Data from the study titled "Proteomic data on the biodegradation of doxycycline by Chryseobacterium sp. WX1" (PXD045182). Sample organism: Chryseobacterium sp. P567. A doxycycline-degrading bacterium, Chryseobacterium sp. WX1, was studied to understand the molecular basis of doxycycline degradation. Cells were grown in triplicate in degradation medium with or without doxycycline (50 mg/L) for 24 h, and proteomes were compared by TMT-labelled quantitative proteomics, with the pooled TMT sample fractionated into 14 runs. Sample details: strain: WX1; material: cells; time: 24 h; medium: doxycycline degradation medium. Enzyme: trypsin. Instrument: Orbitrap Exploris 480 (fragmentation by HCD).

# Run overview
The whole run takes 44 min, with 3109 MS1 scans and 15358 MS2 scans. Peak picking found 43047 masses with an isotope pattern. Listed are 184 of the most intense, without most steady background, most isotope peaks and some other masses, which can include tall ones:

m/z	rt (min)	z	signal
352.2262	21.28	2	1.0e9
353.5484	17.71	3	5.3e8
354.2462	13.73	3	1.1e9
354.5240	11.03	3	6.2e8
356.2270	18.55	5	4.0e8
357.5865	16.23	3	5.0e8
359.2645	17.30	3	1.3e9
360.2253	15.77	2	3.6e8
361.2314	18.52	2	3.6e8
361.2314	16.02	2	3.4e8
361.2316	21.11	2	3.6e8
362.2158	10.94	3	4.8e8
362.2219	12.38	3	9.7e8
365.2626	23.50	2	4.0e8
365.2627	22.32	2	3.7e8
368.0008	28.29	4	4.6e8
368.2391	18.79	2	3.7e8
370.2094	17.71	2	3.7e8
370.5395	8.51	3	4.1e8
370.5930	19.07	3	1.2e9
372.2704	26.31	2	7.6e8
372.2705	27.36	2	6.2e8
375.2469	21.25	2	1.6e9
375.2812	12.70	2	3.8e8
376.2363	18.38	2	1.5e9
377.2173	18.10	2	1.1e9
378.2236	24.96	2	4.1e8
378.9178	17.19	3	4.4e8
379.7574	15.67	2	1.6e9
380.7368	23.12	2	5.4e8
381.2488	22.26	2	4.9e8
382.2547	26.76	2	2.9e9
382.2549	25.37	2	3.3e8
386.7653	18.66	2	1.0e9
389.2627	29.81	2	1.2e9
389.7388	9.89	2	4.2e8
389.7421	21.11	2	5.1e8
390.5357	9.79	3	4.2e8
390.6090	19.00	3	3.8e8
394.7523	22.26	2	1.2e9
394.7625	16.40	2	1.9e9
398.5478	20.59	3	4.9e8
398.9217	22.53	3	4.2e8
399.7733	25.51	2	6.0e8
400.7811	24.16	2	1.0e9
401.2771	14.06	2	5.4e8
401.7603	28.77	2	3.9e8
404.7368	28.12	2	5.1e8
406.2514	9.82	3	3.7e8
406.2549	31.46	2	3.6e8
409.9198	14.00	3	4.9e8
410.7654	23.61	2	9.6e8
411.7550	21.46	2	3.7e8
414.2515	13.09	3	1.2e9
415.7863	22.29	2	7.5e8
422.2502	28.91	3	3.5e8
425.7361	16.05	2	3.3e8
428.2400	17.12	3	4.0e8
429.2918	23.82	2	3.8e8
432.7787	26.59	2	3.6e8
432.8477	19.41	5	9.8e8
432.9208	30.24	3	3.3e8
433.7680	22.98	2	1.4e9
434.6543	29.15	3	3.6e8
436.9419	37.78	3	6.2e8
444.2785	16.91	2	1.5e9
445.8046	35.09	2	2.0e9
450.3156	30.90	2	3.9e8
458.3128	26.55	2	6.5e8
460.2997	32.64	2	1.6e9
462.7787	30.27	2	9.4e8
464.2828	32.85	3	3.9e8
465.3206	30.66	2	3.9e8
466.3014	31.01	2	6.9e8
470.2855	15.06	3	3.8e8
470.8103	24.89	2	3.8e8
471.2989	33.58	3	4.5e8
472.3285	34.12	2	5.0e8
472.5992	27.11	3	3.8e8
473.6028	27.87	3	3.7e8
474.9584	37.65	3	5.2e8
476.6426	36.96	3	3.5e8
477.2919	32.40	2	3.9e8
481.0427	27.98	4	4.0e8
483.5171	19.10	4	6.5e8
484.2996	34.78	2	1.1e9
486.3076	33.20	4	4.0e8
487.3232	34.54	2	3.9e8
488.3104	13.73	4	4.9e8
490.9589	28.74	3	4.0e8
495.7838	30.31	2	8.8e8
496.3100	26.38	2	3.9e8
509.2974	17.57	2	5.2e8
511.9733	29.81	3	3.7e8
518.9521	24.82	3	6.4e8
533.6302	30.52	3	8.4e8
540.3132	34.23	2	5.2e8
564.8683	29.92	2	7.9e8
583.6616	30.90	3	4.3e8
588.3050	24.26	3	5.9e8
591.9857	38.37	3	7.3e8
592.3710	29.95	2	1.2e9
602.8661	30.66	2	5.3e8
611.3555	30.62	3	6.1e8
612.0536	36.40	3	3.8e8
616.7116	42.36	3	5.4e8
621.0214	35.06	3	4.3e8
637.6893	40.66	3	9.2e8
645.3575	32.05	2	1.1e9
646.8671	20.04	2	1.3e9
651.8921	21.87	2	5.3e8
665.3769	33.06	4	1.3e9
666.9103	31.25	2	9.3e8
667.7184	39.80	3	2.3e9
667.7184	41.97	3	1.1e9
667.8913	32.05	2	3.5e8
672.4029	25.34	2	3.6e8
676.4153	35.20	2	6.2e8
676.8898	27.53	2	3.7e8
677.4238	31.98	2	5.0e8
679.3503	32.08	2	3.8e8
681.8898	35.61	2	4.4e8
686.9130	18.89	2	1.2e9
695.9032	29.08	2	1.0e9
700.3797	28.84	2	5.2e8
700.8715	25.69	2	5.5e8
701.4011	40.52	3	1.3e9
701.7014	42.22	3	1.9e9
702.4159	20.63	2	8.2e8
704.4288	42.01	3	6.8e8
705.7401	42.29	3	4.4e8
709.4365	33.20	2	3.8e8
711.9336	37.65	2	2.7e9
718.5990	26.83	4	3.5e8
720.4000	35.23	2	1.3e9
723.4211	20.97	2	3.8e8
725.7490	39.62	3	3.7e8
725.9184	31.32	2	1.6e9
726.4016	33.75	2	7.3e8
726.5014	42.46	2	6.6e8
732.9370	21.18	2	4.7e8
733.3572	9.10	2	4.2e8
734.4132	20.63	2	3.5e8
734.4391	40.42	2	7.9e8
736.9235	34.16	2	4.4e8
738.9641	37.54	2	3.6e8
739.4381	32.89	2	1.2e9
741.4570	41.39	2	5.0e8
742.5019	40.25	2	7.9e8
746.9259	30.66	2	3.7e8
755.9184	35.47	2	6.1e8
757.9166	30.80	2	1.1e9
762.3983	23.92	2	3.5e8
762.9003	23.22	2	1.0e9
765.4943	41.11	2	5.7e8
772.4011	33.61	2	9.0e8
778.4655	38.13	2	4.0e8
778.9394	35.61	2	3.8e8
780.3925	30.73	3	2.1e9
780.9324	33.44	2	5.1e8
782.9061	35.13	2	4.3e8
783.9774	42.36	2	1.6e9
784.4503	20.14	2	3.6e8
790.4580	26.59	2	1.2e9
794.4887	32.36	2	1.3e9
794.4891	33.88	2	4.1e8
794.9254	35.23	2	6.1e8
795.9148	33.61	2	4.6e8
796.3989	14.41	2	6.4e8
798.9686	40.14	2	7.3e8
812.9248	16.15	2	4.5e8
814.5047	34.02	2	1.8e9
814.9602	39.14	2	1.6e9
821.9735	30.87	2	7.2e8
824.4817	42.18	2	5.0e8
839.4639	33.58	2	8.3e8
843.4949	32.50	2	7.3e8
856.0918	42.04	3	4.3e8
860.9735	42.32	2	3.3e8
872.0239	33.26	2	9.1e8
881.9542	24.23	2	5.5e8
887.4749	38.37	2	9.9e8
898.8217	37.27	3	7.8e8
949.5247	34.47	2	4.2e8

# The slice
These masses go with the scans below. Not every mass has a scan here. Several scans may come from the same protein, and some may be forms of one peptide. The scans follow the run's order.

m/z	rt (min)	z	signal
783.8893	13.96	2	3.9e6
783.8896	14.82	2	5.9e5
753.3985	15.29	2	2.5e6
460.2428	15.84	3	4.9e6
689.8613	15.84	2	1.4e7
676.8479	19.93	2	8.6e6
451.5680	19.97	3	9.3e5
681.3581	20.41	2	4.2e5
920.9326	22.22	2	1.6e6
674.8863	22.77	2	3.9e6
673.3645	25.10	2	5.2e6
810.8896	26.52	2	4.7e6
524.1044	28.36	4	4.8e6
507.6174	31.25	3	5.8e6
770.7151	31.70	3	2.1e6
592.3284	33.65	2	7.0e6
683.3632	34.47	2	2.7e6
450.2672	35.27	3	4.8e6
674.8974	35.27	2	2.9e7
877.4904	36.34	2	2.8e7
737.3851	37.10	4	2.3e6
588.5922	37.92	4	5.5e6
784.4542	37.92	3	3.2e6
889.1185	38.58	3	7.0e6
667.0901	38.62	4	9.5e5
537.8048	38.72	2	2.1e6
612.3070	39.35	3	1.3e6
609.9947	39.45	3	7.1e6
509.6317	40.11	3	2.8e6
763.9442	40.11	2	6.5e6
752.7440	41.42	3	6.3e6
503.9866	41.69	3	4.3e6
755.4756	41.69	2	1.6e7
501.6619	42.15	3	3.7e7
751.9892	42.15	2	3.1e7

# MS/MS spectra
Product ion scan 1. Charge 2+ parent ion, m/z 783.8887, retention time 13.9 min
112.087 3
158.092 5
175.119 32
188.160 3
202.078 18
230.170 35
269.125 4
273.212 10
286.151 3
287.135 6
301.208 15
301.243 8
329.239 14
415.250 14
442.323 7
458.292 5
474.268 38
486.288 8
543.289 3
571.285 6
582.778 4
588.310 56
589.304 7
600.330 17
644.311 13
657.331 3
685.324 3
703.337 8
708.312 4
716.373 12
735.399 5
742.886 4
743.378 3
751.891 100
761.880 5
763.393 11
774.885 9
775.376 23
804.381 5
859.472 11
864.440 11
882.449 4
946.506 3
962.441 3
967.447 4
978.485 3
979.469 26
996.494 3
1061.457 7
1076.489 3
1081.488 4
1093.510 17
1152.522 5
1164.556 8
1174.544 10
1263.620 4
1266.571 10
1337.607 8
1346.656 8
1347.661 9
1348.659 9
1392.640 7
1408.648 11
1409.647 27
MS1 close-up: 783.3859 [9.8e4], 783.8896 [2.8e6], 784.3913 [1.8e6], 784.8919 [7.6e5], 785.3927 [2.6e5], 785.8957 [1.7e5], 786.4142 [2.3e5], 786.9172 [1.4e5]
Candidate: (+229.16)-ANANYTN(+0.98)NAVER, probability 95%
Peaks accounted for: 112.087 = imm(R-17) | 158.092 = y1-17 | 175.119 = y1 | 230.170 = cleaved tag | 273.212 = a1 | 286.151 = y2-18 | 287.135 = y2-17 | 301.208 = b1 | 415.250 = b2 | 458.292 = a3 | 474.268 = y4 | 486.288 = b3 | 571.285 = y5-17 | 588.310 = y5 | 600.330 = b4 | 685.324 = y6-18 | 703.337 = y6 | 735.399 = a5 | 763.393 = b5 | 774.885 = parent-18(2+) | 775.376 = parent-17(2+) | 804.381 = y7 | 864.440 = b6 | 962.441 = b7-17 | 967.447 = y8 | 979.469 = b7 | 1076.489 = b8-17 | 1081.488 = y9 | 1093.510 = b8 | 1152.522 = y10 | 1164.556 = b9 | 1263.620 = b10 | 1266.571 = y11

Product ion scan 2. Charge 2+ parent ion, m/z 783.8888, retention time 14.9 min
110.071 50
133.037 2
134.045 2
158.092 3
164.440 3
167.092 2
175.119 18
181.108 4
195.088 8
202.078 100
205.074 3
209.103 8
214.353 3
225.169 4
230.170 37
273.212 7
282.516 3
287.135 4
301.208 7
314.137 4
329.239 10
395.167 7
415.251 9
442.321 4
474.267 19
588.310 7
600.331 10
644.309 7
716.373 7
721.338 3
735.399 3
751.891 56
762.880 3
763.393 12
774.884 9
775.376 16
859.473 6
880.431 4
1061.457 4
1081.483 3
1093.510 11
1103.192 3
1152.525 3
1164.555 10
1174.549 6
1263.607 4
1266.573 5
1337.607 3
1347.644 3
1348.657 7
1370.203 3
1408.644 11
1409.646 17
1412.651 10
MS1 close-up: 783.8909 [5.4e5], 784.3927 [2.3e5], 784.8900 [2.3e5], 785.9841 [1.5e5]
The same precursor as scan 1. Recurring here: scan 1's b9, b10, y1, y4, y5, y9, y10 and y11.
Candidate: (+229.16)-ANANYTN(+0.98)NAVER, probability 65%; else (+229.16)-ANANYTNN(+0.98)AVER, probability 30%
Fragments explained for the leading candidate: 158.092 = y1-17 | 175.119 = y1 | 230.170 = cleaved tag | 273.212 = a1 | 287.135 = y2-17 | 301.208 = b1 | 415.251 = b2 | 474.267 = y4 | 588.310 = y5 | 600.331 = b4 | 735.399 = a5 | 763.393 = b5 | 774.884 = parent-18(2+) | 775.376 = parent-17(2+) | 1081.483 = y9 | 1093.510 = b8 | 1152.525 = y10 | 1164.555 = b9 | 1263.607 = b10 | 1266.573 = y11

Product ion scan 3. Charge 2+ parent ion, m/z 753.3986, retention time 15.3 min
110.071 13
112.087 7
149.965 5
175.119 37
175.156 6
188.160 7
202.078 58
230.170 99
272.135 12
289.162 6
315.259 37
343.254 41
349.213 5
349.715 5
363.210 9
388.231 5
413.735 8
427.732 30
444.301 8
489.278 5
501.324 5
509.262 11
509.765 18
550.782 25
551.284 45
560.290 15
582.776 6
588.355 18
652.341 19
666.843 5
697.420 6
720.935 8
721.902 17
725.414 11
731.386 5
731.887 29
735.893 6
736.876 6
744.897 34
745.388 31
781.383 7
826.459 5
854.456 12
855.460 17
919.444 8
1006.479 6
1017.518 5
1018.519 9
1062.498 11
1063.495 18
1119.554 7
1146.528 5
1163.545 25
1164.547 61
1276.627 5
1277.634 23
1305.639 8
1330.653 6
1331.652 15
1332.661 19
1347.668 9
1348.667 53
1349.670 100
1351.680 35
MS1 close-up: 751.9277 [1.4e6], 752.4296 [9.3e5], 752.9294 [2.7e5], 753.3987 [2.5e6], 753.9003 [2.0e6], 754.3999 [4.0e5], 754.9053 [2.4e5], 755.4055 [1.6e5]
Candidate: (+229.16)-ITGSHEYTVNR, probability 99%
Peaks accounted for: 110.071 = imm(H) | 112.087 = imm(R-17) | 175.119 = y1 | 230.170 = cleaved tag | 272.135 = y2-17 | 289.162 = y2 | 315.259 = a1 | 343.254 = b1 | 363.210 = b5(2+) | 388.231 = y3 | 427.732 = b6(2+) | 444.301 = b2 | 489.278 = y4 | 501.324 = b3 | 509.262 = b7(2+) | 550.782 = b8-18(2+) | 588.355 = b4 | 652.341 = y5 | 697.420 = a5 | 725.414 = b5 | 781.383 = y6 | 826.459 = a6 | 854.456 = b6 | 1017.518 = b7 | 1062.498 = y9 | 1163.545 = y10

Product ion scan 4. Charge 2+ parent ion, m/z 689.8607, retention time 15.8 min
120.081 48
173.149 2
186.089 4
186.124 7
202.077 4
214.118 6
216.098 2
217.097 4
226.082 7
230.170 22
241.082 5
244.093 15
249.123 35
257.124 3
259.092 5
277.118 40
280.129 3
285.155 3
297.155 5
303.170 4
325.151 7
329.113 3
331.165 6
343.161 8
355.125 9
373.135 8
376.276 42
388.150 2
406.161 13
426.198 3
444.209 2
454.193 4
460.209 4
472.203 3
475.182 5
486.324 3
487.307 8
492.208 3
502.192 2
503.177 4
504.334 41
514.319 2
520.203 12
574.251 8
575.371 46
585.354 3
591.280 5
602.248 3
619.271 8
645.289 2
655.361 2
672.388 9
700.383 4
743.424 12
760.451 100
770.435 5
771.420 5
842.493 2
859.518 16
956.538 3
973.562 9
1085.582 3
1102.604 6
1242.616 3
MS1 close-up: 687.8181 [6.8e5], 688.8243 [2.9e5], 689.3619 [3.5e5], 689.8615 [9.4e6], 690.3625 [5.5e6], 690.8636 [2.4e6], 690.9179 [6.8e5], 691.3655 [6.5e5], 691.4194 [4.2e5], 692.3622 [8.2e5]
Candidate: FEENVANAQK(+229.16), probability 99%
Peaks accounted for: 120.081 = imm(F) | 186.089 = int AN | 186.124 = int NV-28 | 214.118 = int NV | 216.098 = int EN-28 | 226.082 = int EN-18 | 230.170 = cleaved tag | 241.082 = int EE-18 | 244.093 = int EN | 249.123 = a2 | 257.124 = int ANA | 259.092 = int EE | 277.118 = b2 | 285.155 = int NVA | 325.151 = int ENV-18 | 343.161 = int ENV | 355.125 = int EEN-18 | 373.135 = int EEN | 376.276 = y1 | 388.150 = b3-18 | 406.161 = b3 | 472.203 = int EENV | 486.324 = y2-18 | 487.307 = y2-17 | 492.208 = a4 | 502.192 = b4-18 | 503.177 = b4-17 | 504.334 = y2 | 520.203 = b4 | 575.371 = y3 | 591.280 = a5 | 602.248 = b5-17 | 619.271 = b5 | 672.388 = y4-17 | 743.424 = y5-17 | 760.451 = y5 | 842.493 = y6-17 | 859.518 = y6 | 956.538 = y7-17 | 973.562 = y7 | 1085.582 = y8-17 | 1102.604 = y8

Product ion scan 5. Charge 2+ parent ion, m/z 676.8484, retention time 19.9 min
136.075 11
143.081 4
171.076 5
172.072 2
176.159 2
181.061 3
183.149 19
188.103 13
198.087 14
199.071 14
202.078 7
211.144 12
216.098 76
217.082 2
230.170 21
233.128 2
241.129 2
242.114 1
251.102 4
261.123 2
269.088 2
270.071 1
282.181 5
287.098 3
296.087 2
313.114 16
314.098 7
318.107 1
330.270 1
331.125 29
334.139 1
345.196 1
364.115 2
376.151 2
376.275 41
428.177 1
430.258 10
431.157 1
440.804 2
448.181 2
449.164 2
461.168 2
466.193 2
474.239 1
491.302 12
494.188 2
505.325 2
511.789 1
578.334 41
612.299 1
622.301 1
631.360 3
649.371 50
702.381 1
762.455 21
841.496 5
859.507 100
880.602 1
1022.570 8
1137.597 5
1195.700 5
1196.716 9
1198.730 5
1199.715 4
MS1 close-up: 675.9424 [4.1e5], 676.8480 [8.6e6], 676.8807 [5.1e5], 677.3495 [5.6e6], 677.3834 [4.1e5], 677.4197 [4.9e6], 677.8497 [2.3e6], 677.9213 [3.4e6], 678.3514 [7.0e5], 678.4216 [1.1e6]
Candidate: NTDYPLASDK(+229.16), probability 99%
Peaks accounted for: 136.075 = imm(Y) | 183.149 = int PL-28 | 188.103 = a2 | 198.087 = b2-18 | 199.071 = b2-17 | 211.144 = int PL | 216.098 = b2 | 217.082 = int TD | 230.170 = cleaved tag | 233.128 = int YP-28 | 261.123 = int YP | 282.181 = int PLA | 313.114 = b3-18 | 314.098 = b3-17 | 331.125 = b3 | 376.151 = int DYP | 376.275 = y1 | 430.258 = y6(2+) | 466.193 = a4 | 491.302 = y2 | 494.188 = b4 | 511.789 = y7(2+) | 578.334 = y3 | 631.360 = y4-18 | 649.371 = y4 | 762.455 = y5 | 841.496 = y6-18 | 859.507 = y6 | 1022.570 = y7 | 1137.597 = y8

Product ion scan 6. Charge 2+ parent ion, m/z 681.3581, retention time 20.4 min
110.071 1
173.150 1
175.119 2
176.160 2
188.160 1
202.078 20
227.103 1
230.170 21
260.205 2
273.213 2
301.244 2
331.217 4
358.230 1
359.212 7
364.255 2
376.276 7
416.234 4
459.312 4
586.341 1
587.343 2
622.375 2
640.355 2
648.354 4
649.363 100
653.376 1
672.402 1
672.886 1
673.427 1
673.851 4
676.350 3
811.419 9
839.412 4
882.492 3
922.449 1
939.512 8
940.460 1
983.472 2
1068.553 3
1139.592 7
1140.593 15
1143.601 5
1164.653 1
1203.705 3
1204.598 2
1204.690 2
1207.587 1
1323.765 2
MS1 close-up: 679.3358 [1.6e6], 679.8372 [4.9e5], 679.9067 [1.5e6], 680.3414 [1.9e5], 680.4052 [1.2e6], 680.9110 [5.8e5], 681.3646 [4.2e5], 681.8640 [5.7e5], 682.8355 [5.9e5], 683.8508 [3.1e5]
Candidate: (+229.16)-EGPYYM(+15.99)K(+229.16), probability 90%
Peaks accounted for: 230.170 = cleaved tag | 331.217 = a1 | 359.212 = b1 | 376.276 = y1 | 416.234 = b2 | 459.312 = y2-64 | 622.375 = y3-64 | 648.354 = a4 | 649.363 = parent-64(2+) | 676.350 = b4 | 811.419 = a5 | 839.412 = b5 | 882.492 = y5-64 | 922.449 = b6-64 | 939.512 = y6-64

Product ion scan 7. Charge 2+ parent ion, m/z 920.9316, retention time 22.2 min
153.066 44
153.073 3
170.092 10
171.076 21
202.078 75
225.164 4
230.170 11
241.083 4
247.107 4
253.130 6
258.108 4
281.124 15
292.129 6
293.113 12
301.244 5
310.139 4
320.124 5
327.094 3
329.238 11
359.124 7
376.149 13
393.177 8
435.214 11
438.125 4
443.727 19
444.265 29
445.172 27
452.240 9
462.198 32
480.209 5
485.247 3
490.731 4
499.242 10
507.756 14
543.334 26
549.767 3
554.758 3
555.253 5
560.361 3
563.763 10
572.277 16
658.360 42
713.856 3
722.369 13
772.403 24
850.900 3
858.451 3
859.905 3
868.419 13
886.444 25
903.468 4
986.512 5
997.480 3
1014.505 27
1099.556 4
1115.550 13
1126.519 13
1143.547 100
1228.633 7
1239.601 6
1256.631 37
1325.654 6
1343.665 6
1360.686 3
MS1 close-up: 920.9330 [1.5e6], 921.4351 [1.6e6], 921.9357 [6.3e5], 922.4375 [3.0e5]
Candidate: (+229.16)-VDVDNNQEISMQYG, probability 99%
Peaks accounted for: 230.170 = cleaved tag | 258.108 = int QE | 292.129 = int QY | 301.244 = a1 | 329.238 = b1 | 444.265 = b2 | 543.334 = b3 | 658.360 = b4 | 772.403 = b5 | 858.451 = a6 | 886.444 = b6 | 986.512 = a7 | 997.480 = b7-17 | 1014.505 = b7 | 1115.550 = a8 | 1126.519 = b8-17 | 1143.547 = b8 | 1228.633 = a9 | 1239.601 = b9-17 | 1256.631 = b9 | 1325.654 = b10-18 | 1343.665 = b10

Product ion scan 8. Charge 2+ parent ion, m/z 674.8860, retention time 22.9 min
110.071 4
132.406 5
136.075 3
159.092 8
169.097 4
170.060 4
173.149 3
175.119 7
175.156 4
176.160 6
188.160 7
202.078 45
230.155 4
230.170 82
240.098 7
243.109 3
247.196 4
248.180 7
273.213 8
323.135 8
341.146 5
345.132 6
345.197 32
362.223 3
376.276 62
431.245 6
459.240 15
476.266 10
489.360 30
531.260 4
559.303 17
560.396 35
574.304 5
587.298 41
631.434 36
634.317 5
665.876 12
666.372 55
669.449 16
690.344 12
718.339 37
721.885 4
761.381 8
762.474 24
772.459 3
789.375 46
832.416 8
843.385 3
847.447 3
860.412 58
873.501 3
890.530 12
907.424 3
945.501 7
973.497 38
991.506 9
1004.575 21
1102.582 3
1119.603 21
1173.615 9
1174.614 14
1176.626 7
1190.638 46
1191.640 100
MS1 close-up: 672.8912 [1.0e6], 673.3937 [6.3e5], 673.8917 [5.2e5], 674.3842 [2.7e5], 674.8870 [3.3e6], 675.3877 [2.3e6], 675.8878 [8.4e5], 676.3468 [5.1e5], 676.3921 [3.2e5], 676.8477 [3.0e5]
Candidate: (+229.16)-DNQMAAIK(+229.16), probability 98%
Peaks accounted for: 230.170 = cleaved tag | 243.109 = int NQ | 345.197 = b1 | 376.276 = y1 | 431.245 = a2 | 459.240 = b2 | 489.360 = y2 | 559.303 = a3 | 560.396 = y3 | 587.298 = b3 | 631.434 = y4 | 665.876 = parent-18(2+) | 666.372 = parent-17(2+) | 690.344 = a4 | 718.339 = b4 | 761.381 = a5 | 762.474 = y5 | 789.375 = b5 | 832.416 = a6 | 843.385 = b6-17 | 860.412 = b6 | 873.501 = y6-17 | 890.530 = y6 | 945.501 = a7 | 973.497 = b7 | 1004.575 = y7

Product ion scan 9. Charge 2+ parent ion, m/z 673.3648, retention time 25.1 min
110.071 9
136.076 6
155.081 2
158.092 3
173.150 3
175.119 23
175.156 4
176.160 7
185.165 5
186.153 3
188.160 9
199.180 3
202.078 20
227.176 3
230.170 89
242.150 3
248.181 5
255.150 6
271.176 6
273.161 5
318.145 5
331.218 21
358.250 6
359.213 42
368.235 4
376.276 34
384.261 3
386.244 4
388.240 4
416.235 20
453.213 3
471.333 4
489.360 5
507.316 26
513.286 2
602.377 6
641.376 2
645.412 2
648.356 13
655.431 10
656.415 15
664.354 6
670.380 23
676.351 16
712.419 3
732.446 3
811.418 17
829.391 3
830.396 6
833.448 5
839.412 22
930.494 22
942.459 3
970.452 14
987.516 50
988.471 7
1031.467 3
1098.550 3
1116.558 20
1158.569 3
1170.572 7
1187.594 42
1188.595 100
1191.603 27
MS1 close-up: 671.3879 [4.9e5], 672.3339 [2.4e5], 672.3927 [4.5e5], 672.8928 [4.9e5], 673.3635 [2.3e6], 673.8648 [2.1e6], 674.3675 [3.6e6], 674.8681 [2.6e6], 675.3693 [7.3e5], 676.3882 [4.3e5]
Against scan 6, the neutral mass is about 15.99 Da lighter. The peaks in common include scan 6's b1, b2, b4, b5 and y1.
Candidate: (+229.16)-EGPYYMK(+229.16), probability 99%
Peaks accounted for: 136.076 = imm(Y) | 230.170 = cleaved tag | 318.145 = int GPY | 331.218 = a1 | 359.213 = b1 | 376.276 = y1 | 388.240 = a2 | 416.235 = b2 | 507.316 = y2 | 513.286 = b3 | 648.356 = a4 | 664.354 = parent-18(2+) | 670.380 = y3 | 676.351 = b4 | 811.418 = a5 | 833.448 = y4 | 839.412 = b5 | 930.494 = y5 | 942.459 = a6 | 970.452 = b6 | 987.516 = y6

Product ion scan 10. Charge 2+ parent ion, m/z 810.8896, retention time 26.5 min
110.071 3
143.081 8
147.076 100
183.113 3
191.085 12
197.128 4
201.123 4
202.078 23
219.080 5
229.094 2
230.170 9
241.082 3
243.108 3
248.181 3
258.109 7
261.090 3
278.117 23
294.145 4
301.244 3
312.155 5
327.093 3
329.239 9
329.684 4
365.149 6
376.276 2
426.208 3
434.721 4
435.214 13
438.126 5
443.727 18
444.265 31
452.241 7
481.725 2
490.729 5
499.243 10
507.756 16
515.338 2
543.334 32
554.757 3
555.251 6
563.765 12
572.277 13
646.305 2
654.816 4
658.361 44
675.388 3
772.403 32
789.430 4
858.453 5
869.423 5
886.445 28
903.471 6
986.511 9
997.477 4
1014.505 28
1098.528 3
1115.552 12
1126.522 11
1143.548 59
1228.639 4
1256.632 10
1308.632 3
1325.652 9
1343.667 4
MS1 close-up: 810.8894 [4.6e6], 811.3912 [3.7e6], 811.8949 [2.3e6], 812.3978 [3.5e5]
Against scan 7, this peptide measures about 220.08 Da lighter. The peaks in common include scan 7's b3, b4, b5, b6, b7, b8, b9 and b10.
Candidate: (+229.16)-VDVDNNQEISMQ, probability 99%
Peaks accounted for: 147.076 = y1 | 183.113 = int IS-18 | 191.085 = int SM-28 | 201.123 = int IS | 219.080 = int SM | 229.094 = int NN | 230.170 = cleaved tag | 243.108 = int NQ | 258.109 = int QE | 261.090 = y2-17 | 278.117 = y2 | 301.244 = a1 | 329.239 = b1 | 365.149 = y3 | 444.265 = b2 | 515.338 = a3 | 543.334 = b3 | 658.361 = b4 | 772.403 = b5 | 858.453 = a6 | 869.423 = b6-17 | 886.445 = b6 | 986.511 = a7 | 997.477 = b7-17 | 1014.505 = b7 | 1115.552 = a8 | 1126.522 = b8-17 | 1143.548 = b8 | 1228.639 = a9 | 1256.632 = b9 | 1325.652 = b10-18 | 1343.667 = b10

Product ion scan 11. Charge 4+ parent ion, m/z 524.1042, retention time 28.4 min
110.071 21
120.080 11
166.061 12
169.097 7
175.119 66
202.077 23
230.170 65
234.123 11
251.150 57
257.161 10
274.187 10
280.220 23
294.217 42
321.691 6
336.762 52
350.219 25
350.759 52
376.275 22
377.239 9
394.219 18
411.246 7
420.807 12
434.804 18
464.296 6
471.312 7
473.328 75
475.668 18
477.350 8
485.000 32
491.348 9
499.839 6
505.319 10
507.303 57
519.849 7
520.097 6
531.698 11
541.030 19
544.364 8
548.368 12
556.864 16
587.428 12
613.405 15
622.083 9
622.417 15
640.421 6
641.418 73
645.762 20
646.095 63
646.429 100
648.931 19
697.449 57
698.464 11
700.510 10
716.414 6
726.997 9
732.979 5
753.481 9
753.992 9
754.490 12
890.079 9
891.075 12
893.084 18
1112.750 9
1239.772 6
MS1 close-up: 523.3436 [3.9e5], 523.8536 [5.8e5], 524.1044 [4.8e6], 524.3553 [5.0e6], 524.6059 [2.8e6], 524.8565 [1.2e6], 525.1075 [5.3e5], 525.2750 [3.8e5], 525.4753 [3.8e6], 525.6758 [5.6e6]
Candidate: (+229.16)-K(+229.16)LPALNK(+229.16)PAPK(+229.16), probability 99%
Peaks accounted for: 230.170 = cleaved tag | 294.217 = b1(2+) | 350.759 = b2(2+) | 376.275 = y1 | 434.804 = b4(2+) | 473.328 = y2 | 485.000 = b7(3+) | 491.348 = b5(2+) | 499.839 = y5(2+) | 519.849 = parent-17(4+) | 520.097 = parent-17(4+) M+1 | 541.030 = b9(3+) | 544.364 = y3 | 548.368 = b6(2+) | 556.864 = y6(2+) | 587.428 = b1 | 613.405 = y7(2+) | 641.418 = y4 | 697.449 = y9(2+) | 700.510 = b2 | 726.997 = b7(2+) | 753.481 = int PALNK(+229.16) | 753.992 = y10(2+) | 754.490 = y10(2+) M+1

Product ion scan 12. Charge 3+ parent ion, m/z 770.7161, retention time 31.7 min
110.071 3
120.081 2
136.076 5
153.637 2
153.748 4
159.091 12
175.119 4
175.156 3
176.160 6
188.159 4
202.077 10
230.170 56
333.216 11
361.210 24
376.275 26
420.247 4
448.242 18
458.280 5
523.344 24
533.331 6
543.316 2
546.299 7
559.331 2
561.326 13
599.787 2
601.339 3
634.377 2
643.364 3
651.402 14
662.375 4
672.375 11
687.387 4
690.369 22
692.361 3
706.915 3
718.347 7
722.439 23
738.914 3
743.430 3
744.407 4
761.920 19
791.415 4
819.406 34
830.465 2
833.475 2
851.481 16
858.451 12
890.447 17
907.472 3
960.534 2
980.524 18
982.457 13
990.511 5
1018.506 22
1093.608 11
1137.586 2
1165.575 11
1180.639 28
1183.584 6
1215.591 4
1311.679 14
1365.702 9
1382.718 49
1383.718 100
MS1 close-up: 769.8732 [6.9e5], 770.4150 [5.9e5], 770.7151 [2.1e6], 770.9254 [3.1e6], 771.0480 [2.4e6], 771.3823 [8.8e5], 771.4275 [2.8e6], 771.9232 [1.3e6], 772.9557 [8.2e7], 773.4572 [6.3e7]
Candidate: (+229.16)-IDTQGNWGNIYTGDSAAAAR, probability 98%
Peaks accounted for: 136.076 = imm(Y) | 159.091 = imm(W) | 175.119 = y1 | 230.170 = cleaved tag | 458.280 = b2 | 546.299 = y6 | 559.331 = b3 | 687.387 = b4 | 718.347 = y8 | 744.407 = b5 | 858.451 = b6 | 982.457 = y10 | 1215.591 = b9

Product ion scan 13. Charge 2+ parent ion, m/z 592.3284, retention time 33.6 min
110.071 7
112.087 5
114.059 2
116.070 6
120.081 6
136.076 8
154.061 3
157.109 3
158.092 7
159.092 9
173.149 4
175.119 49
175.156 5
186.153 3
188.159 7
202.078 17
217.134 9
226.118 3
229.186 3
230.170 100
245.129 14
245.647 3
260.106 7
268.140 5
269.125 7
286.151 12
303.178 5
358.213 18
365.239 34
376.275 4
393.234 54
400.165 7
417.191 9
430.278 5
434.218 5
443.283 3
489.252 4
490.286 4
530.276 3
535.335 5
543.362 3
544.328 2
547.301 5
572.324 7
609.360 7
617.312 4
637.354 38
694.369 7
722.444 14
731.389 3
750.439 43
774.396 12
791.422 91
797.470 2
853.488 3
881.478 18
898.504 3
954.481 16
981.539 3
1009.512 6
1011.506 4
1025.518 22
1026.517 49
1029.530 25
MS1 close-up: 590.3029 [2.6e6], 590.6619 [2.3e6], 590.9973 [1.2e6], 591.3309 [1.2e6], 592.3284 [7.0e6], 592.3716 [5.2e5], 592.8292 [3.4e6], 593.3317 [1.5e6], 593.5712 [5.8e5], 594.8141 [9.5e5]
Candidate: (+229.16)-YPFLMQR, probability 95%
Peaks accounted for: 112.087 = imm(R-17) | 120.081 = imm(F) | 136.076 = imm(Y) | 157.109 = y1-18 | 158.092 = y1-17 | 175.119 = y1 | 217.134 = int PF-28 | 230.170 = cleaved tag | 245.129 = int PF | 260.106 = int MQ | 286.151 = y2-17 | 303.178 = y2 | 358.213 = int PFL | 365.239 = a1 | 393.234 = b1 | 417.191 = y3-17 | 434.218 = y3 | 489.252 = int PFLM | 490.286 = b2 | 530.276 = y4-17 | 547.301 = y4 | 609.360 = a3 | 617.312 = int PFLMQ | 637.354 = b3 | 694.369 = y5 | 722.444 = a4 | 750.439 = b4 | 774.396 = y6-17 | 791.422 = y6 | 853.488 = a5 | 881.478 = b5

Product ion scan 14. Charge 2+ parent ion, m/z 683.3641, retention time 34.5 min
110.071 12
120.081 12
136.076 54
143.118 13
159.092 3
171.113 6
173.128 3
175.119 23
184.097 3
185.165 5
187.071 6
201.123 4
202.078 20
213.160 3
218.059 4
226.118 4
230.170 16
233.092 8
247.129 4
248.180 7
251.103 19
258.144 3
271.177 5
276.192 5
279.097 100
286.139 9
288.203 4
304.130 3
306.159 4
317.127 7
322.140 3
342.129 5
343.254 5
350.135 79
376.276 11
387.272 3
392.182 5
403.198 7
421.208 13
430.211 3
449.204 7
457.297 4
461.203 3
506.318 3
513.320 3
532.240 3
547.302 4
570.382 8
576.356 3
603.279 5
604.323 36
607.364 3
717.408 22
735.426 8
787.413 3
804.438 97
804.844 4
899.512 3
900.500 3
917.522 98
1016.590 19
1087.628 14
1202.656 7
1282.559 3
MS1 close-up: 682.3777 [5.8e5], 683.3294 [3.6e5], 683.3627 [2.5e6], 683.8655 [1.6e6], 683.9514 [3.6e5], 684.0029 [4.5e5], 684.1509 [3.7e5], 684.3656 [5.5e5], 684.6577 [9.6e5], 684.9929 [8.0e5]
Candidate: YDAVISIGC(+57.02)VIR, probability 99%
Peaks accounted for: 136.076 = imm(Y) | 143.118 = int AV-28 | 171.113 = int AV | 173.128 = int IS-28 | 175.119 = y1 | 185.165 = int VI-28 | 187.071 = int DA | 201.123 = int IS | 213.160 = int VI | 218.059 = int GC(+57.02) | 251.103 = a2 | 258.144 = int SIG | 271.177 = y2-17 | 279.097 = b2 | 286.139 = int DAV | 288.203 = y2 | 317.127 = int GC(+57.02)V | 322.140 = a3 | 350.135 = b3 | 387.272 = y3 | 421.208 = a4 | 430.211 = int IGC(+57.02)V | 449.204 = b4 | 547.302 = y4 | 604.323 = y5 | 717.408 = y6 | 787.413 = y7-17 | 804.438 = y7 | 899.512 = y8-18 | 900.500 = y8-17 | 917.522 = y8 | 1016.590 = y9 | 1087.628 = y10 | 1202.656 = y11

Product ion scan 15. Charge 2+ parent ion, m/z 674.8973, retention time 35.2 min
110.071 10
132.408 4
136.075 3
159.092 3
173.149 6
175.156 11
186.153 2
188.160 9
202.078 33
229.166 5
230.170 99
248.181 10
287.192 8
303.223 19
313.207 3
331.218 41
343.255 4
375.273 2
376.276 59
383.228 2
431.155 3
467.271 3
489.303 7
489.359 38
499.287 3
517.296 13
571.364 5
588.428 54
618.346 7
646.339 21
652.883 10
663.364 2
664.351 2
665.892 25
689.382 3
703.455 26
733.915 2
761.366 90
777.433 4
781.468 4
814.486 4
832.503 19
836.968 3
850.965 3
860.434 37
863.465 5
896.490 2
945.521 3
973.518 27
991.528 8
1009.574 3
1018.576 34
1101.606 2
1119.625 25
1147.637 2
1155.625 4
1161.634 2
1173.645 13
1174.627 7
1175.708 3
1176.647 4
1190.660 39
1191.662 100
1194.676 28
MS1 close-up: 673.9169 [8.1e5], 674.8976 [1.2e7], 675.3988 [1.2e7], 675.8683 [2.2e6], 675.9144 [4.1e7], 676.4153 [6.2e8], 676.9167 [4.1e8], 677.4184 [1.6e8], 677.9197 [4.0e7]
Candidate: (+229.16)-TWEDVLK(+229.16), probability 99%
Peaks accounted for: 159.092 = imm(W) | 230.170 = cleaved tag | 303.223 = a1 | 331.218 = b1 | 376.276 = y1 | 431.155 = int WED | 489.303 = a2 | 489.359 = y2 | 499.287 = b2-18 | 517.296 = b2 | 588.428 = y3 | 618.346 = a3 | 646.339 = b3 | 665.892 = parent-18(2+) | 703.455 = y4 | 761.366 = b4 | 814.486 = y5-18 | 832.503 = y5 | 860.434 = b5 | 945.521 = a6 | 973.518 = b6 | 1018.576 = y6

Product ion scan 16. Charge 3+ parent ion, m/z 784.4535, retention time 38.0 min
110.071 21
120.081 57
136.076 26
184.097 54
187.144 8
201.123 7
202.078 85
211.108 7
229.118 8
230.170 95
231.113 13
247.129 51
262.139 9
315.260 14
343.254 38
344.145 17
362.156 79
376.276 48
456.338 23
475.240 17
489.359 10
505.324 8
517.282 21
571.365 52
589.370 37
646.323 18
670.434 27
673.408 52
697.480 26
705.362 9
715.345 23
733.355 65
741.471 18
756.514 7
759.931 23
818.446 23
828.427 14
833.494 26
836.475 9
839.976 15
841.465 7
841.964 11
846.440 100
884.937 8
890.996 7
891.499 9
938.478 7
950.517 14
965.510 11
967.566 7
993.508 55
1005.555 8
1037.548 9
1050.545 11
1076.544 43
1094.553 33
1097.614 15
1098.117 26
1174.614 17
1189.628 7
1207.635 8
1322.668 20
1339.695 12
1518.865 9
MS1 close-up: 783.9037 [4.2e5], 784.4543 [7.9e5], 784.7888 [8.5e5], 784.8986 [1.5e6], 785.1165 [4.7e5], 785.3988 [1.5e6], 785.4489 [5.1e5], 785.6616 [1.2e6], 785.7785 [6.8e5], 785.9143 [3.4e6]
Candidate: (+229.16)-LIDVYPEDFK(+229.16)PAEK(+229.16), probability 99%
Peaks accounted for: 120.081 = imm(F) | 136.076 = imm(Y) | 230.170 = cleaved tag | 315.260 = a1 | 343.254 = b1 | 376.276 = y1 | 456.338 = b2 | 571.365 = b3 | 589.370 = y6(2+) | 670.434 = b4 | 673.408 = y4 | 759.931 = y9(2+) | 833.494 = b5 | 839.976 = b10(2+) | 841.465 = y10(2+) | 841.964 = y10(2+) M+1 | 890.996 = y11(2+) | 891.499 = y11(2+) M+1 | 1174.614 = b8 | 1518.865 = y9

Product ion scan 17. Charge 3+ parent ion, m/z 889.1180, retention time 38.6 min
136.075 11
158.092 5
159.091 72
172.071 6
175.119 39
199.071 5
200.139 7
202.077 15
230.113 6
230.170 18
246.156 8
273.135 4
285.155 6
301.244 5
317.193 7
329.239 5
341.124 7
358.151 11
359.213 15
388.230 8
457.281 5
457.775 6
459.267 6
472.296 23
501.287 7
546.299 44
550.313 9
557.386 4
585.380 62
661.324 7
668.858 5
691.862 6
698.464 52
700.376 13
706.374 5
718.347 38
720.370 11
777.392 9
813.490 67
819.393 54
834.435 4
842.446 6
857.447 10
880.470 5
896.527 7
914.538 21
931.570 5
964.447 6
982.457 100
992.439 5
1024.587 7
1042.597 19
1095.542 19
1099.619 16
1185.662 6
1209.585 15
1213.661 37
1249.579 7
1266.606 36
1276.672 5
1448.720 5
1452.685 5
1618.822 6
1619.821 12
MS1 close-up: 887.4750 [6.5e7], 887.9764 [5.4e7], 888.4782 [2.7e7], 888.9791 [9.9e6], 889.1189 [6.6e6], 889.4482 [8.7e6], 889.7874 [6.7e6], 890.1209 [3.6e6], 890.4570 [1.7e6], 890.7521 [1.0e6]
Compared with scan 12, this peptide measures about 355.21 Da heavier. Shared peaks include that scan's y1, y6, y8 and y10. Moved by the same mass: that scan's b2 to 813.490 (b5 here), b3 to 914.538 (b6 here), b4 to 1042.597 (b7 here), b5 to 1099.619 (b8 here), b6 to 1213.661 (b9 here).
Candidate: (+229.16)-ELLIDTQGNWGNIYTGDSAAAAR, probability 99%
Peaks accounted for: 136.075 = imm(Y) | 158.092 = y1-17 | 159.091 = imm(W) | 172.071 = int GN | 175.119 = y1 | 230.113 = int TQ | 230.170 = cleaved tag | 246.156 = y2 | 285.155 = int GNI | 317.193 = y3 | 358.151 = int GNW | 359.213 = b1 | 388.230 = y4 | 459.267 = y5 | 472.296 = b2 | 546.299 = y6 | 557.386 = a3 | 585.380 = b3 | 661.324 = y7 | 698.464 = b4 | 718.347 = y8 | 813.490 = b5 | 819.393 = y9 | 896.527 = b6-18 | 914.538 = b6 | 964.447 = y10-18 | 982.457 = y10 | 1024.587 = b7-18 | 1042.597 = b7 | 1095.542 = y11 | 1099.619 = b8 | 1185.662 = a9 | 1209.585 = y12 | 1213.661 = b9 | 1249.579 = y13-17 | 1266.606 = y13 | 1452.685 = y14

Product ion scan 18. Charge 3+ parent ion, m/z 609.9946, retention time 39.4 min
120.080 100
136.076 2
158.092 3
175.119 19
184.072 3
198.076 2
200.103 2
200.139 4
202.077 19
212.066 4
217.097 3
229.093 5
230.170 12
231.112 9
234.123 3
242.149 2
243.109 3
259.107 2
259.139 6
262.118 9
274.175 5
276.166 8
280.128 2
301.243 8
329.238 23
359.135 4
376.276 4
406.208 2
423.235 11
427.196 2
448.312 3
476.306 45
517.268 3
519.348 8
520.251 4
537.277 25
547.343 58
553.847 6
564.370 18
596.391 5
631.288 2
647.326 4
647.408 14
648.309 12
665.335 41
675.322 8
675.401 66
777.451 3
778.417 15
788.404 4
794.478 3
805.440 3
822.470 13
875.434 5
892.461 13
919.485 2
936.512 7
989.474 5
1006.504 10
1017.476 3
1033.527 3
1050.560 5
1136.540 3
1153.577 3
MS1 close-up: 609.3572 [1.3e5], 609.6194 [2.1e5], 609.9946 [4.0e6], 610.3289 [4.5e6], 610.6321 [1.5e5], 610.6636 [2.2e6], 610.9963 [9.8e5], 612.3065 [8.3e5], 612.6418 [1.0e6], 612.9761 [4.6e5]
Candidate: (+229.16)-VFAQFNNLQNFTR, probability 99%
Peaks accounted for: 120.080 = imm(F) | 158.092 = y1-17 | 175.119 = y1 | 200.103 = int AQ | 229.093 = int NN | 230.170 = cleaved tag | 234.123 = int FN-28 | 242.149 = int LQ | 243.109 = int QN | 259.139 = y2-17 | 262.118 = int FN | 276.166 = y2 | 301.243 = a1 | 329.238 = b1 | 406.208 = y3-17 | 423.235 = y3 | 448.312 = a2 | 476.306 = b2 | 519.348 = a3 | 520.251 = y4-17 | 537.277 = y4 | 547.343 = b3 | 647.326 = y5-18 | 647.408 = a4 | 648.309 = y5-17 | 665.335 = y5 | 675.401 = b4 | 778.417 = y6 | 794.478 = a5 | 805.440 = b5-17 | 822.470 = b5 | 875.434 = y7-17 | 892.461 = y7 | 919.485 = b6-17 | 936.512 = b6 | 989.474 = y8-17 | 1006.504 = y8 | 1033.527 = b7-17 | 1050.560 = b7 | 1136.540 = y9-17 | 1153.577 = y9

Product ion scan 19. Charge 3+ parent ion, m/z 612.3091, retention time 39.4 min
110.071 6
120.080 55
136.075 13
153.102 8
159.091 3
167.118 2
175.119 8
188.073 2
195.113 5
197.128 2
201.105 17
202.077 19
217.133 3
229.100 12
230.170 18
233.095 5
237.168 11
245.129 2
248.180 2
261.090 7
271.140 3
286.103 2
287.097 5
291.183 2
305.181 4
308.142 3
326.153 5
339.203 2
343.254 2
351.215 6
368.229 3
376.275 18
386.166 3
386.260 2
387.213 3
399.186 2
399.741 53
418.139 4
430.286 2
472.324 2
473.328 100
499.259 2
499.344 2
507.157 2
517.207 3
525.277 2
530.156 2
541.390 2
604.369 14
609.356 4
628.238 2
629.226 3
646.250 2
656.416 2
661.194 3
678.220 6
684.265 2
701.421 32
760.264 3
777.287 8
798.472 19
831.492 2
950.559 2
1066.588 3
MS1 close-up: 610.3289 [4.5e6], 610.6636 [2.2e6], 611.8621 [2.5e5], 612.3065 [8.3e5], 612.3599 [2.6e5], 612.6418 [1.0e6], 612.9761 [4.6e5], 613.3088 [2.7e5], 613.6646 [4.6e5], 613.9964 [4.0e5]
Candidate: MEMDGNVLFPPMPK(+229.16), probability 99%
Peaks accounted for: 120.080 = imm(F) | 167.118 = int PP-28 | 195.113 = int PP | 201.105 = int PM-28 | 217.133 = int FP-28 | 229.100 = int PM | 230.170 = cleaved tag | 233.095 = a2 | 237.168 = y2(2+) | 245.129 = int FP | 261.090 = b2 | 271.140 = int GNV | 287.097 = int DGN | 326.153 = int PPM | 351.215 = y4(2+) | 376.275 = y1 | 386.166 = int DGNV | 399.741 = y5(2+) | 418.139 = int MDGN | 473.328 = y2 | 507.157 = b4 | 604.369 = y3 | 661.194 = b6-17 | 678.220 = b6 | 701.421 = y4 | 760.264 = b7-17 | 777.287 = b7 | 798.472 = y5

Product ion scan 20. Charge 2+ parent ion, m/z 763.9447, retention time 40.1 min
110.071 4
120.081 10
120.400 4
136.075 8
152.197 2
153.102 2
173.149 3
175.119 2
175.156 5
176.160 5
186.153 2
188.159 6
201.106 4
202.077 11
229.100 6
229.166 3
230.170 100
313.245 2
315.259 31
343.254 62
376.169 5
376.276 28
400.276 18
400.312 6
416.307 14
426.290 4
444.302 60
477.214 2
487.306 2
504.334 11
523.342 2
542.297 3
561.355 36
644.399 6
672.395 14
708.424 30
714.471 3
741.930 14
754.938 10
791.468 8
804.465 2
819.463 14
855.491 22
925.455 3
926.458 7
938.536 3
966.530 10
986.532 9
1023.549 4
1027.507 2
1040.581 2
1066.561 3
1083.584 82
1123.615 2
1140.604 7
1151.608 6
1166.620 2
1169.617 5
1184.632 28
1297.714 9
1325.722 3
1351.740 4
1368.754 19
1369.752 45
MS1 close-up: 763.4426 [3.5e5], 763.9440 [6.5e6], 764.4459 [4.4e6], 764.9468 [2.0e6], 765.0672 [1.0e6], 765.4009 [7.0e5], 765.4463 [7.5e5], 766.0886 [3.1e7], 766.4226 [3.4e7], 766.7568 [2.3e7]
Candidate: (+229.16)-LTPMFFGQK(+229.16), probability 99%
Peaks accounted for: 120.081 = imm(F) | 201.106 = int PM-28 | 229.100 = int PM | 230.170 = cleaved tag | 315.259 = a1 | 343.254 = b1 | 376.169 = int PMF | 376.276 = y1 | 416.307 = a2 | 426.290 = b2-18 | 444.302 = b2 | 477.214 = int TPMF | 487.306 = y2-17 | 504.334 = y2 | 523.342 = b3-18 | 542.297 = y7(2+) | 561.355 = y3 | 644.399 = a4 | 672.395 = b4 | 708.424 = y4 | 754.938 = parent-18(2+) | 791.468 = a5 | 819.463 = b5 | 855.491 = y5 | 938.536 = a6 | 966.530 = b6 | 986.532 = y6 | 1023.549 = b7 | 1066.561 = y7-17 | 1083.584 = y7 | 1123.615 = a8 | 1151.608 = b8 | 1166.620 = y8-18 | 1184.632 = y8

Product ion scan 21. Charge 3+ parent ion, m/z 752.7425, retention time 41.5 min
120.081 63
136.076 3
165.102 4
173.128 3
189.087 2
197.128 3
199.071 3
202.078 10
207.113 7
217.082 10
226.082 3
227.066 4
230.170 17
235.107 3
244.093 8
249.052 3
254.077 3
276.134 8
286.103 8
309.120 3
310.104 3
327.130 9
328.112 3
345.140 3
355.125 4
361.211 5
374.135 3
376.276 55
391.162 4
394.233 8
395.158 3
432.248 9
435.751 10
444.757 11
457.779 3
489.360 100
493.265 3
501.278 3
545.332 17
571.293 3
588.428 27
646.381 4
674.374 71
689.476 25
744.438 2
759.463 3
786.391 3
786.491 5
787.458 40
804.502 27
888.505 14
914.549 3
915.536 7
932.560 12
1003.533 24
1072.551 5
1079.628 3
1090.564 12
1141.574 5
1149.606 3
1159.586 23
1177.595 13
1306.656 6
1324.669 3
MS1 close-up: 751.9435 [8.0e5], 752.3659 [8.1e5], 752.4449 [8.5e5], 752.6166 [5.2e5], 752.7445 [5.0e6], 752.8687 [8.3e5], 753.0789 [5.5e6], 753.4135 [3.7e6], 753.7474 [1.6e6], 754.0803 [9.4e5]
Candidate: (+229.16)-MALEITDSSFQDTVLK(+229.16), probability 99%
Peaks accounted for: 120.081 = imm(F) | 189.087 = int TD-28 | 199.071 = int TD-18 | 207.113 = int SF-28 | 217.082 = int TD | 230.170 = cleaved tag | 235.107 = int SF | 244.093 = int QD | 276.134 = int FQ | 327.130 = int QDT-18 | 345.140 = int QDT | 361.211 = b1 | 376.276 = y1 | 391.162 = int FQD | 432.248 = b2 | 457.779 = y6-18(2+) | 489.360 = y2 | 545.332 = b3 | 588.428 = y3 | 646.381 = a4 | 674.374 = b4 | 689.476 = y4 | 759.463 = a5 | 786.491 = y5-18 | 787.458 = b5 | 804.502 = y5 | 888.505 = b6 | 914.549 = y6-18 | 915.536 = y6-17 | 932.560 = y6 | 1003.533 = b7 | 1072.551 = b8-18 | 1079.628 = y7 | 1090.564 = b8 | 1149.606 = a9 | 1159.586 = b9-18 | 1177.595 = b9 | 1306.656 = b10-18 | 1324.669 = b10

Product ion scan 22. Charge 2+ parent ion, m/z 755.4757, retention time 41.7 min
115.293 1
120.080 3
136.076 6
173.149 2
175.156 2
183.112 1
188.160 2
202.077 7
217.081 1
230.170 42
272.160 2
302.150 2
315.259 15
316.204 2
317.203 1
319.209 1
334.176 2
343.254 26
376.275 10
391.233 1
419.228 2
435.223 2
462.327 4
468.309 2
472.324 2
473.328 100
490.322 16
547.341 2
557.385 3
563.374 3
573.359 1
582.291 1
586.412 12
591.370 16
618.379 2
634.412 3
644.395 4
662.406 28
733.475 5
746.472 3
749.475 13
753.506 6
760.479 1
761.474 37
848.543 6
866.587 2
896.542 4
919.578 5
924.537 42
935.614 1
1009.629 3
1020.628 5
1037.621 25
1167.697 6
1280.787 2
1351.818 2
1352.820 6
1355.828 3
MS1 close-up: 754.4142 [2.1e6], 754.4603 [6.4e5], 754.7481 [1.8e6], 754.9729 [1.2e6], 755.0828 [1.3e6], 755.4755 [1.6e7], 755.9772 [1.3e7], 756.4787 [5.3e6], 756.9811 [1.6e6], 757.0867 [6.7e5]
Candidate: (+229.16)-LFTAVYIPK(+229.16), probability 99%
Peaks accounted for: 120.080 = imm(F) | 136.076 = imm(Y) | 230.170 = cleaved tag | 272.160 = int TAV | 315.259 = a1 | 334.176 = int AVY | 343.254 = b1 | 376.275 = y1 | 419.228 = int FTAV | 435.223 = int TAVY | 462.327 = a2 | 473.328 = y2 | 490.322 = b2 | 563.374 = a3 | 573.359 = b3-18 | 586.412 = y3 | 591.370 = b3 | 634.412 = a4 | 644.395 = b4-18 | 662.406 = b4 | 733.475 = a5 | 746.472 = parent-18(2+) | 749.475 = y4 | 761.474 = b5 | 848.543 = y5 | 896.542 = a6 | 919.578 = y6 | 924.537 = b6 | 1009.629 = a7 | 1020.628 = y7 | 1037.621 = b7 | 1167.697 = y8

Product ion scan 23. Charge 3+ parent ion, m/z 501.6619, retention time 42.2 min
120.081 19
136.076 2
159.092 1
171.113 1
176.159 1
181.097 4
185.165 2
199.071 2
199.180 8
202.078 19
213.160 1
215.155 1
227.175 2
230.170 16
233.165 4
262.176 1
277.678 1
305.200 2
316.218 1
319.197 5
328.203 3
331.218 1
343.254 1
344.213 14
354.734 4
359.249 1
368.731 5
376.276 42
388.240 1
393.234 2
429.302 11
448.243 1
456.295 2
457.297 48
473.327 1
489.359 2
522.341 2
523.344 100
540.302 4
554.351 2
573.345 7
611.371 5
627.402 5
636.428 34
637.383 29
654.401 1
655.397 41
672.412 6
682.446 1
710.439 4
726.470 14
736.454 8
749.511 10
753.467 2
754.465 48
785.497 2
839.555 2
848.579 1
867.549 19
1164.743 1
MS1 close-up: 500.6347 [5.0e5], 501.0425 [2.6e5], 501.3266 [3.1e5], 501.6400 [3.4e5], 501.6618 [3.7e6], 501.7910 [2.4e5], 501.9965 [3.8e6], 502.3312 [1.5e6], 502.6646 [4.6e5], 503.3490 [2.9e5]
Candidate: (+229.16)-NIPTVLIFK(+229.16), probability 99%
Peaks accounted for: 120.081 = imm(F) | 185.165 = int VL-28 | 199.180 = int LI-28 | 213.160 = int VL | 227.175 = int LI | 230.170 = cleaved tag | 262.176 = y2(2+) | 316.218 = a1 | 344.213 = b1 | 359.249 = y1-17 | 376.276 = y1 | 429.302 = a2 | 457.297 = b2 | 523.344 = y2 | 554.351 = b3 | 627.402 = a4 | 636.428 = y3 | 637.383 = b4-18 | 655.397 = b4 | 726.470 = a5 | 736.454 = b5-18 | 749.511 = y4 | 754.465 = b5 | 839.555 = a6 | 848.579 = y5 | 867.549 = b6

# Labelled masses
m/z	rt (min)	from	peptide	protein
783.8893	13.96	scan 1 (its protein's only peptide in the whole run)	(+229.16)-ANANYTN(+0.98)NAVER	Carboxypeptidase regulatory-like domain-containing protein (A0AAD0YV58) (rests on one peptide)
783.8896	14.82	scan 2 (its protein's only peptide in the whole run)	(+229.16)-ANANYTN(+0.98)NAVER (site uncertain)	Carboxypeptidase regulatory-like domain-containing protein (A0AAD0YV58) (rests on one peptide)
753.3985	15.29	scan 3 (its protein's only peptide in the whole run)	(+229.16)-ITGSHEYTVNR	PRTase ComF-like (A0AAD1DXT6) (rests on one peptide)
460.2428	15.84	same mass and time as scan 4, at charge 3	FEENVANAQK(+229.16)	Damage-inducible protein DinB (A0A411DMR8)
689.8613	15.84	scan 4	FEENVANAQK(+229.16)	Damage-inducible protein DinB (A0A411DMR8)
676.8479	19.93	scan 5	NTDYPLASDK(+229.16)	DNA gyrase/topoisomerase IV subunit A (A0A411DMK3)
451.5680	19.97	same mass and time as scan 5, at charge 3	NTDYPLASDK(+229.16)	DNA gyrase/topoisomerase IV subunit A (A0A411DMK3)
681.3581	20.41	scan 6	(+229.16)-EGPYYM(+15.99)K(+229.16)	DNA gyrase/topoisomerase IV subunit A (A0A411DMK3)
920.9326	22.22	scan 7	(+229.16)-VDVDNNQEISMQYG	trxA
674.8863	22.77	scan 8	(+229.16)-DNQMAAIK(+229.16)	Polyketide cyclase (A0A411DKY1)
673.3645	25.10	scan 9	(+229.16)-EGPYYMK(+229.16)	DNA gyrase/topoisomerase IV subunit A (A0A411DMK3)
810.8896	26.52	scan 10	(+229.16)-VDVDNNQEISMQ	trxA
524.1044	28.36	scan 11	(+229.16)-K(+229.16)LPALNK(+229.16)PAPK(+229.16)	Thiol peroxidase (A0A411DU13)
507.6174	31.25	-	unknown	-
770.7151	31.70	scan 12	(+229.16)-IDTQGNWGNIYTGDSAAAAR	DNA gyrase/topoisomerase IV subunit A (A0A411DMK3)
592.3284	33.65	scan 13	(+229.16)-YPFLMQR	CocE/NonD family hydrolase (A0A411DJI7)
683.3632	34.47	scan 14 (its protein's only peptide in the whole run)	YDAVISIGC(+57.02)VIR	ribH (rests on one peptide)
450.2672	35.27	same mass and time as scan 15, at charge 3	(+229.16)-TWEDVLK(+229.16)	DNA gyrase/topoisomerase IV subunit A (A0A411DMK3)
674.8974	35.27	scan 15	(+229.16)-TWEDVLK(+229.16)	DNA gyrase/topoisomerase IV subunit A (A0A411DMK3)
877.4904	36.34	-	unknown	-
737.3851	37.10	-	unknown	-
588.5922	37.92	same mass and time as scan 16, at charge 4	(+229.16)-LIDVYPEDFK(+229.16)PAEK(+229.16)	CocE/NonD family hydrolase (A0A411DJI7)
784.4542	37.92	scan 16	(+229.16)-LIDVYPEDFK(+229.16)PAEK(+229.16)	CocE/NonD family hydrolase (A0A411DJI7)
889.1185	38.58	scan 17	(+229.16)-ELLIDTQGNWGNIYTGDSAAAAR	DNA gyrase/topoisomerase IV subunit A (A0A411DMK3)
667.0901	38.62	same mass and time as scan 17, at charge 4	(+229.16)-ELLIDTQGNWGNIYTGDSAAAAR	DNA gyrase/topoisomerase IV subunit A (A0A411DMK3)
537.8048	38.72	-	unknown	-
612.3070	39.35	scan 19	MEMDGNVLFPPMPK(+229.16)	Damage-inducible protein DinB (A0A411DMR8)
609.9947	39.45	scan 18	(+229.16)-VFAQFNNLQNFTR	Polyketide cyclase (A0A411DKY1)
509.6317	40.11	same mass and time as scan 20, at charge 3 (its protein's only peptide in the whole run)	(+229.16)-LTPMFFGQK(+229.16)	Carboxypeptidase regulatory-like domain-containing protein (A0AAD0YV58) (rests on one peptide)
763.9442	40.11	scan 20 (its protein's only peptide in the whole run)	(+229.16)-LTPMFFGQK(+229.16)	Carboxypeptidase regulatory-like domain-containing protein (A0AAD0YV58) (rests on one peptide)
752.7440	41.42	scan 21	(+229.16)-MALEITDSSFQDTVLK(+229.16)	trxA
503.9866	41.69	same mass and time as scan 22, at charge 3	(+229.16)-LFTAVYIPK(+229.16)	CocE/NonD family hydrolase (A0A411DJI7)
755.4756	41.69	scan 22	(+229.16)-LFTAVYIPK(+229.16)	CocE/NonD family hydrolase (A0A411DJI7)
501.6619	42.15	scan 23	(+229.16)-NIPTVLIFK(+229.16)	trxA
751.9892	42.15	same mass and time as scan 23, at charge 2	(+229.16)-NIPTVLIFK(+229.16)	trxA

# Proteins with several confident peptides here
- Scans 1, 2 and 20: 2 peptides of Carboxypeptidase regulatory-like domain-containing protein (EG352_14745, A0AAD0YV58, Chryseobacterium indologenes). These scans cover residues 247-255 and 338-349 of its 903 residues.
- Scans 4 and 19: 2 peptides of Damage-inducible protein DinB (EU348_10915, A0A411DMR8, Chryseobacterium indologenes). These scans cover residues 85-94 and 110-123 of its 165 residues.
- Scans 5, 6, 9, 12, 15 and 17: 5 peptides of DNA gyrase/topoisomerase IV subunit A (EU348_10420, A0A411DMK3, Chryseobacterium indologenes). These scans cover residues 95-117, 376-382, 563-569 and 579-588 of its 863 residues.
- Scans 7, 10, 21 and 23: 4 peptides of Thioredoxin (trxA, A0A1Z3VXB4, Chryseobacterium indologenes). These scans cover residues 1-16, 56-69 and 72-80 of its 105 residues.
- Scans 8 and 18: 2 peptides of Polyketide cyclase (EU348_07540, A0A411DKY1, Chryseobacterium indologenes). These scans cover residues 45-57 and 182-189 of its 346 residues.
- Scans 13, 16 and 22: 3 peptides of CocE/NonD family hydrolase (EU348_04825, A0A411DJI7, Chryseobacterium indologenes). These scans cover residues 47-55, 63-69 and 499-512 of its 619 residues.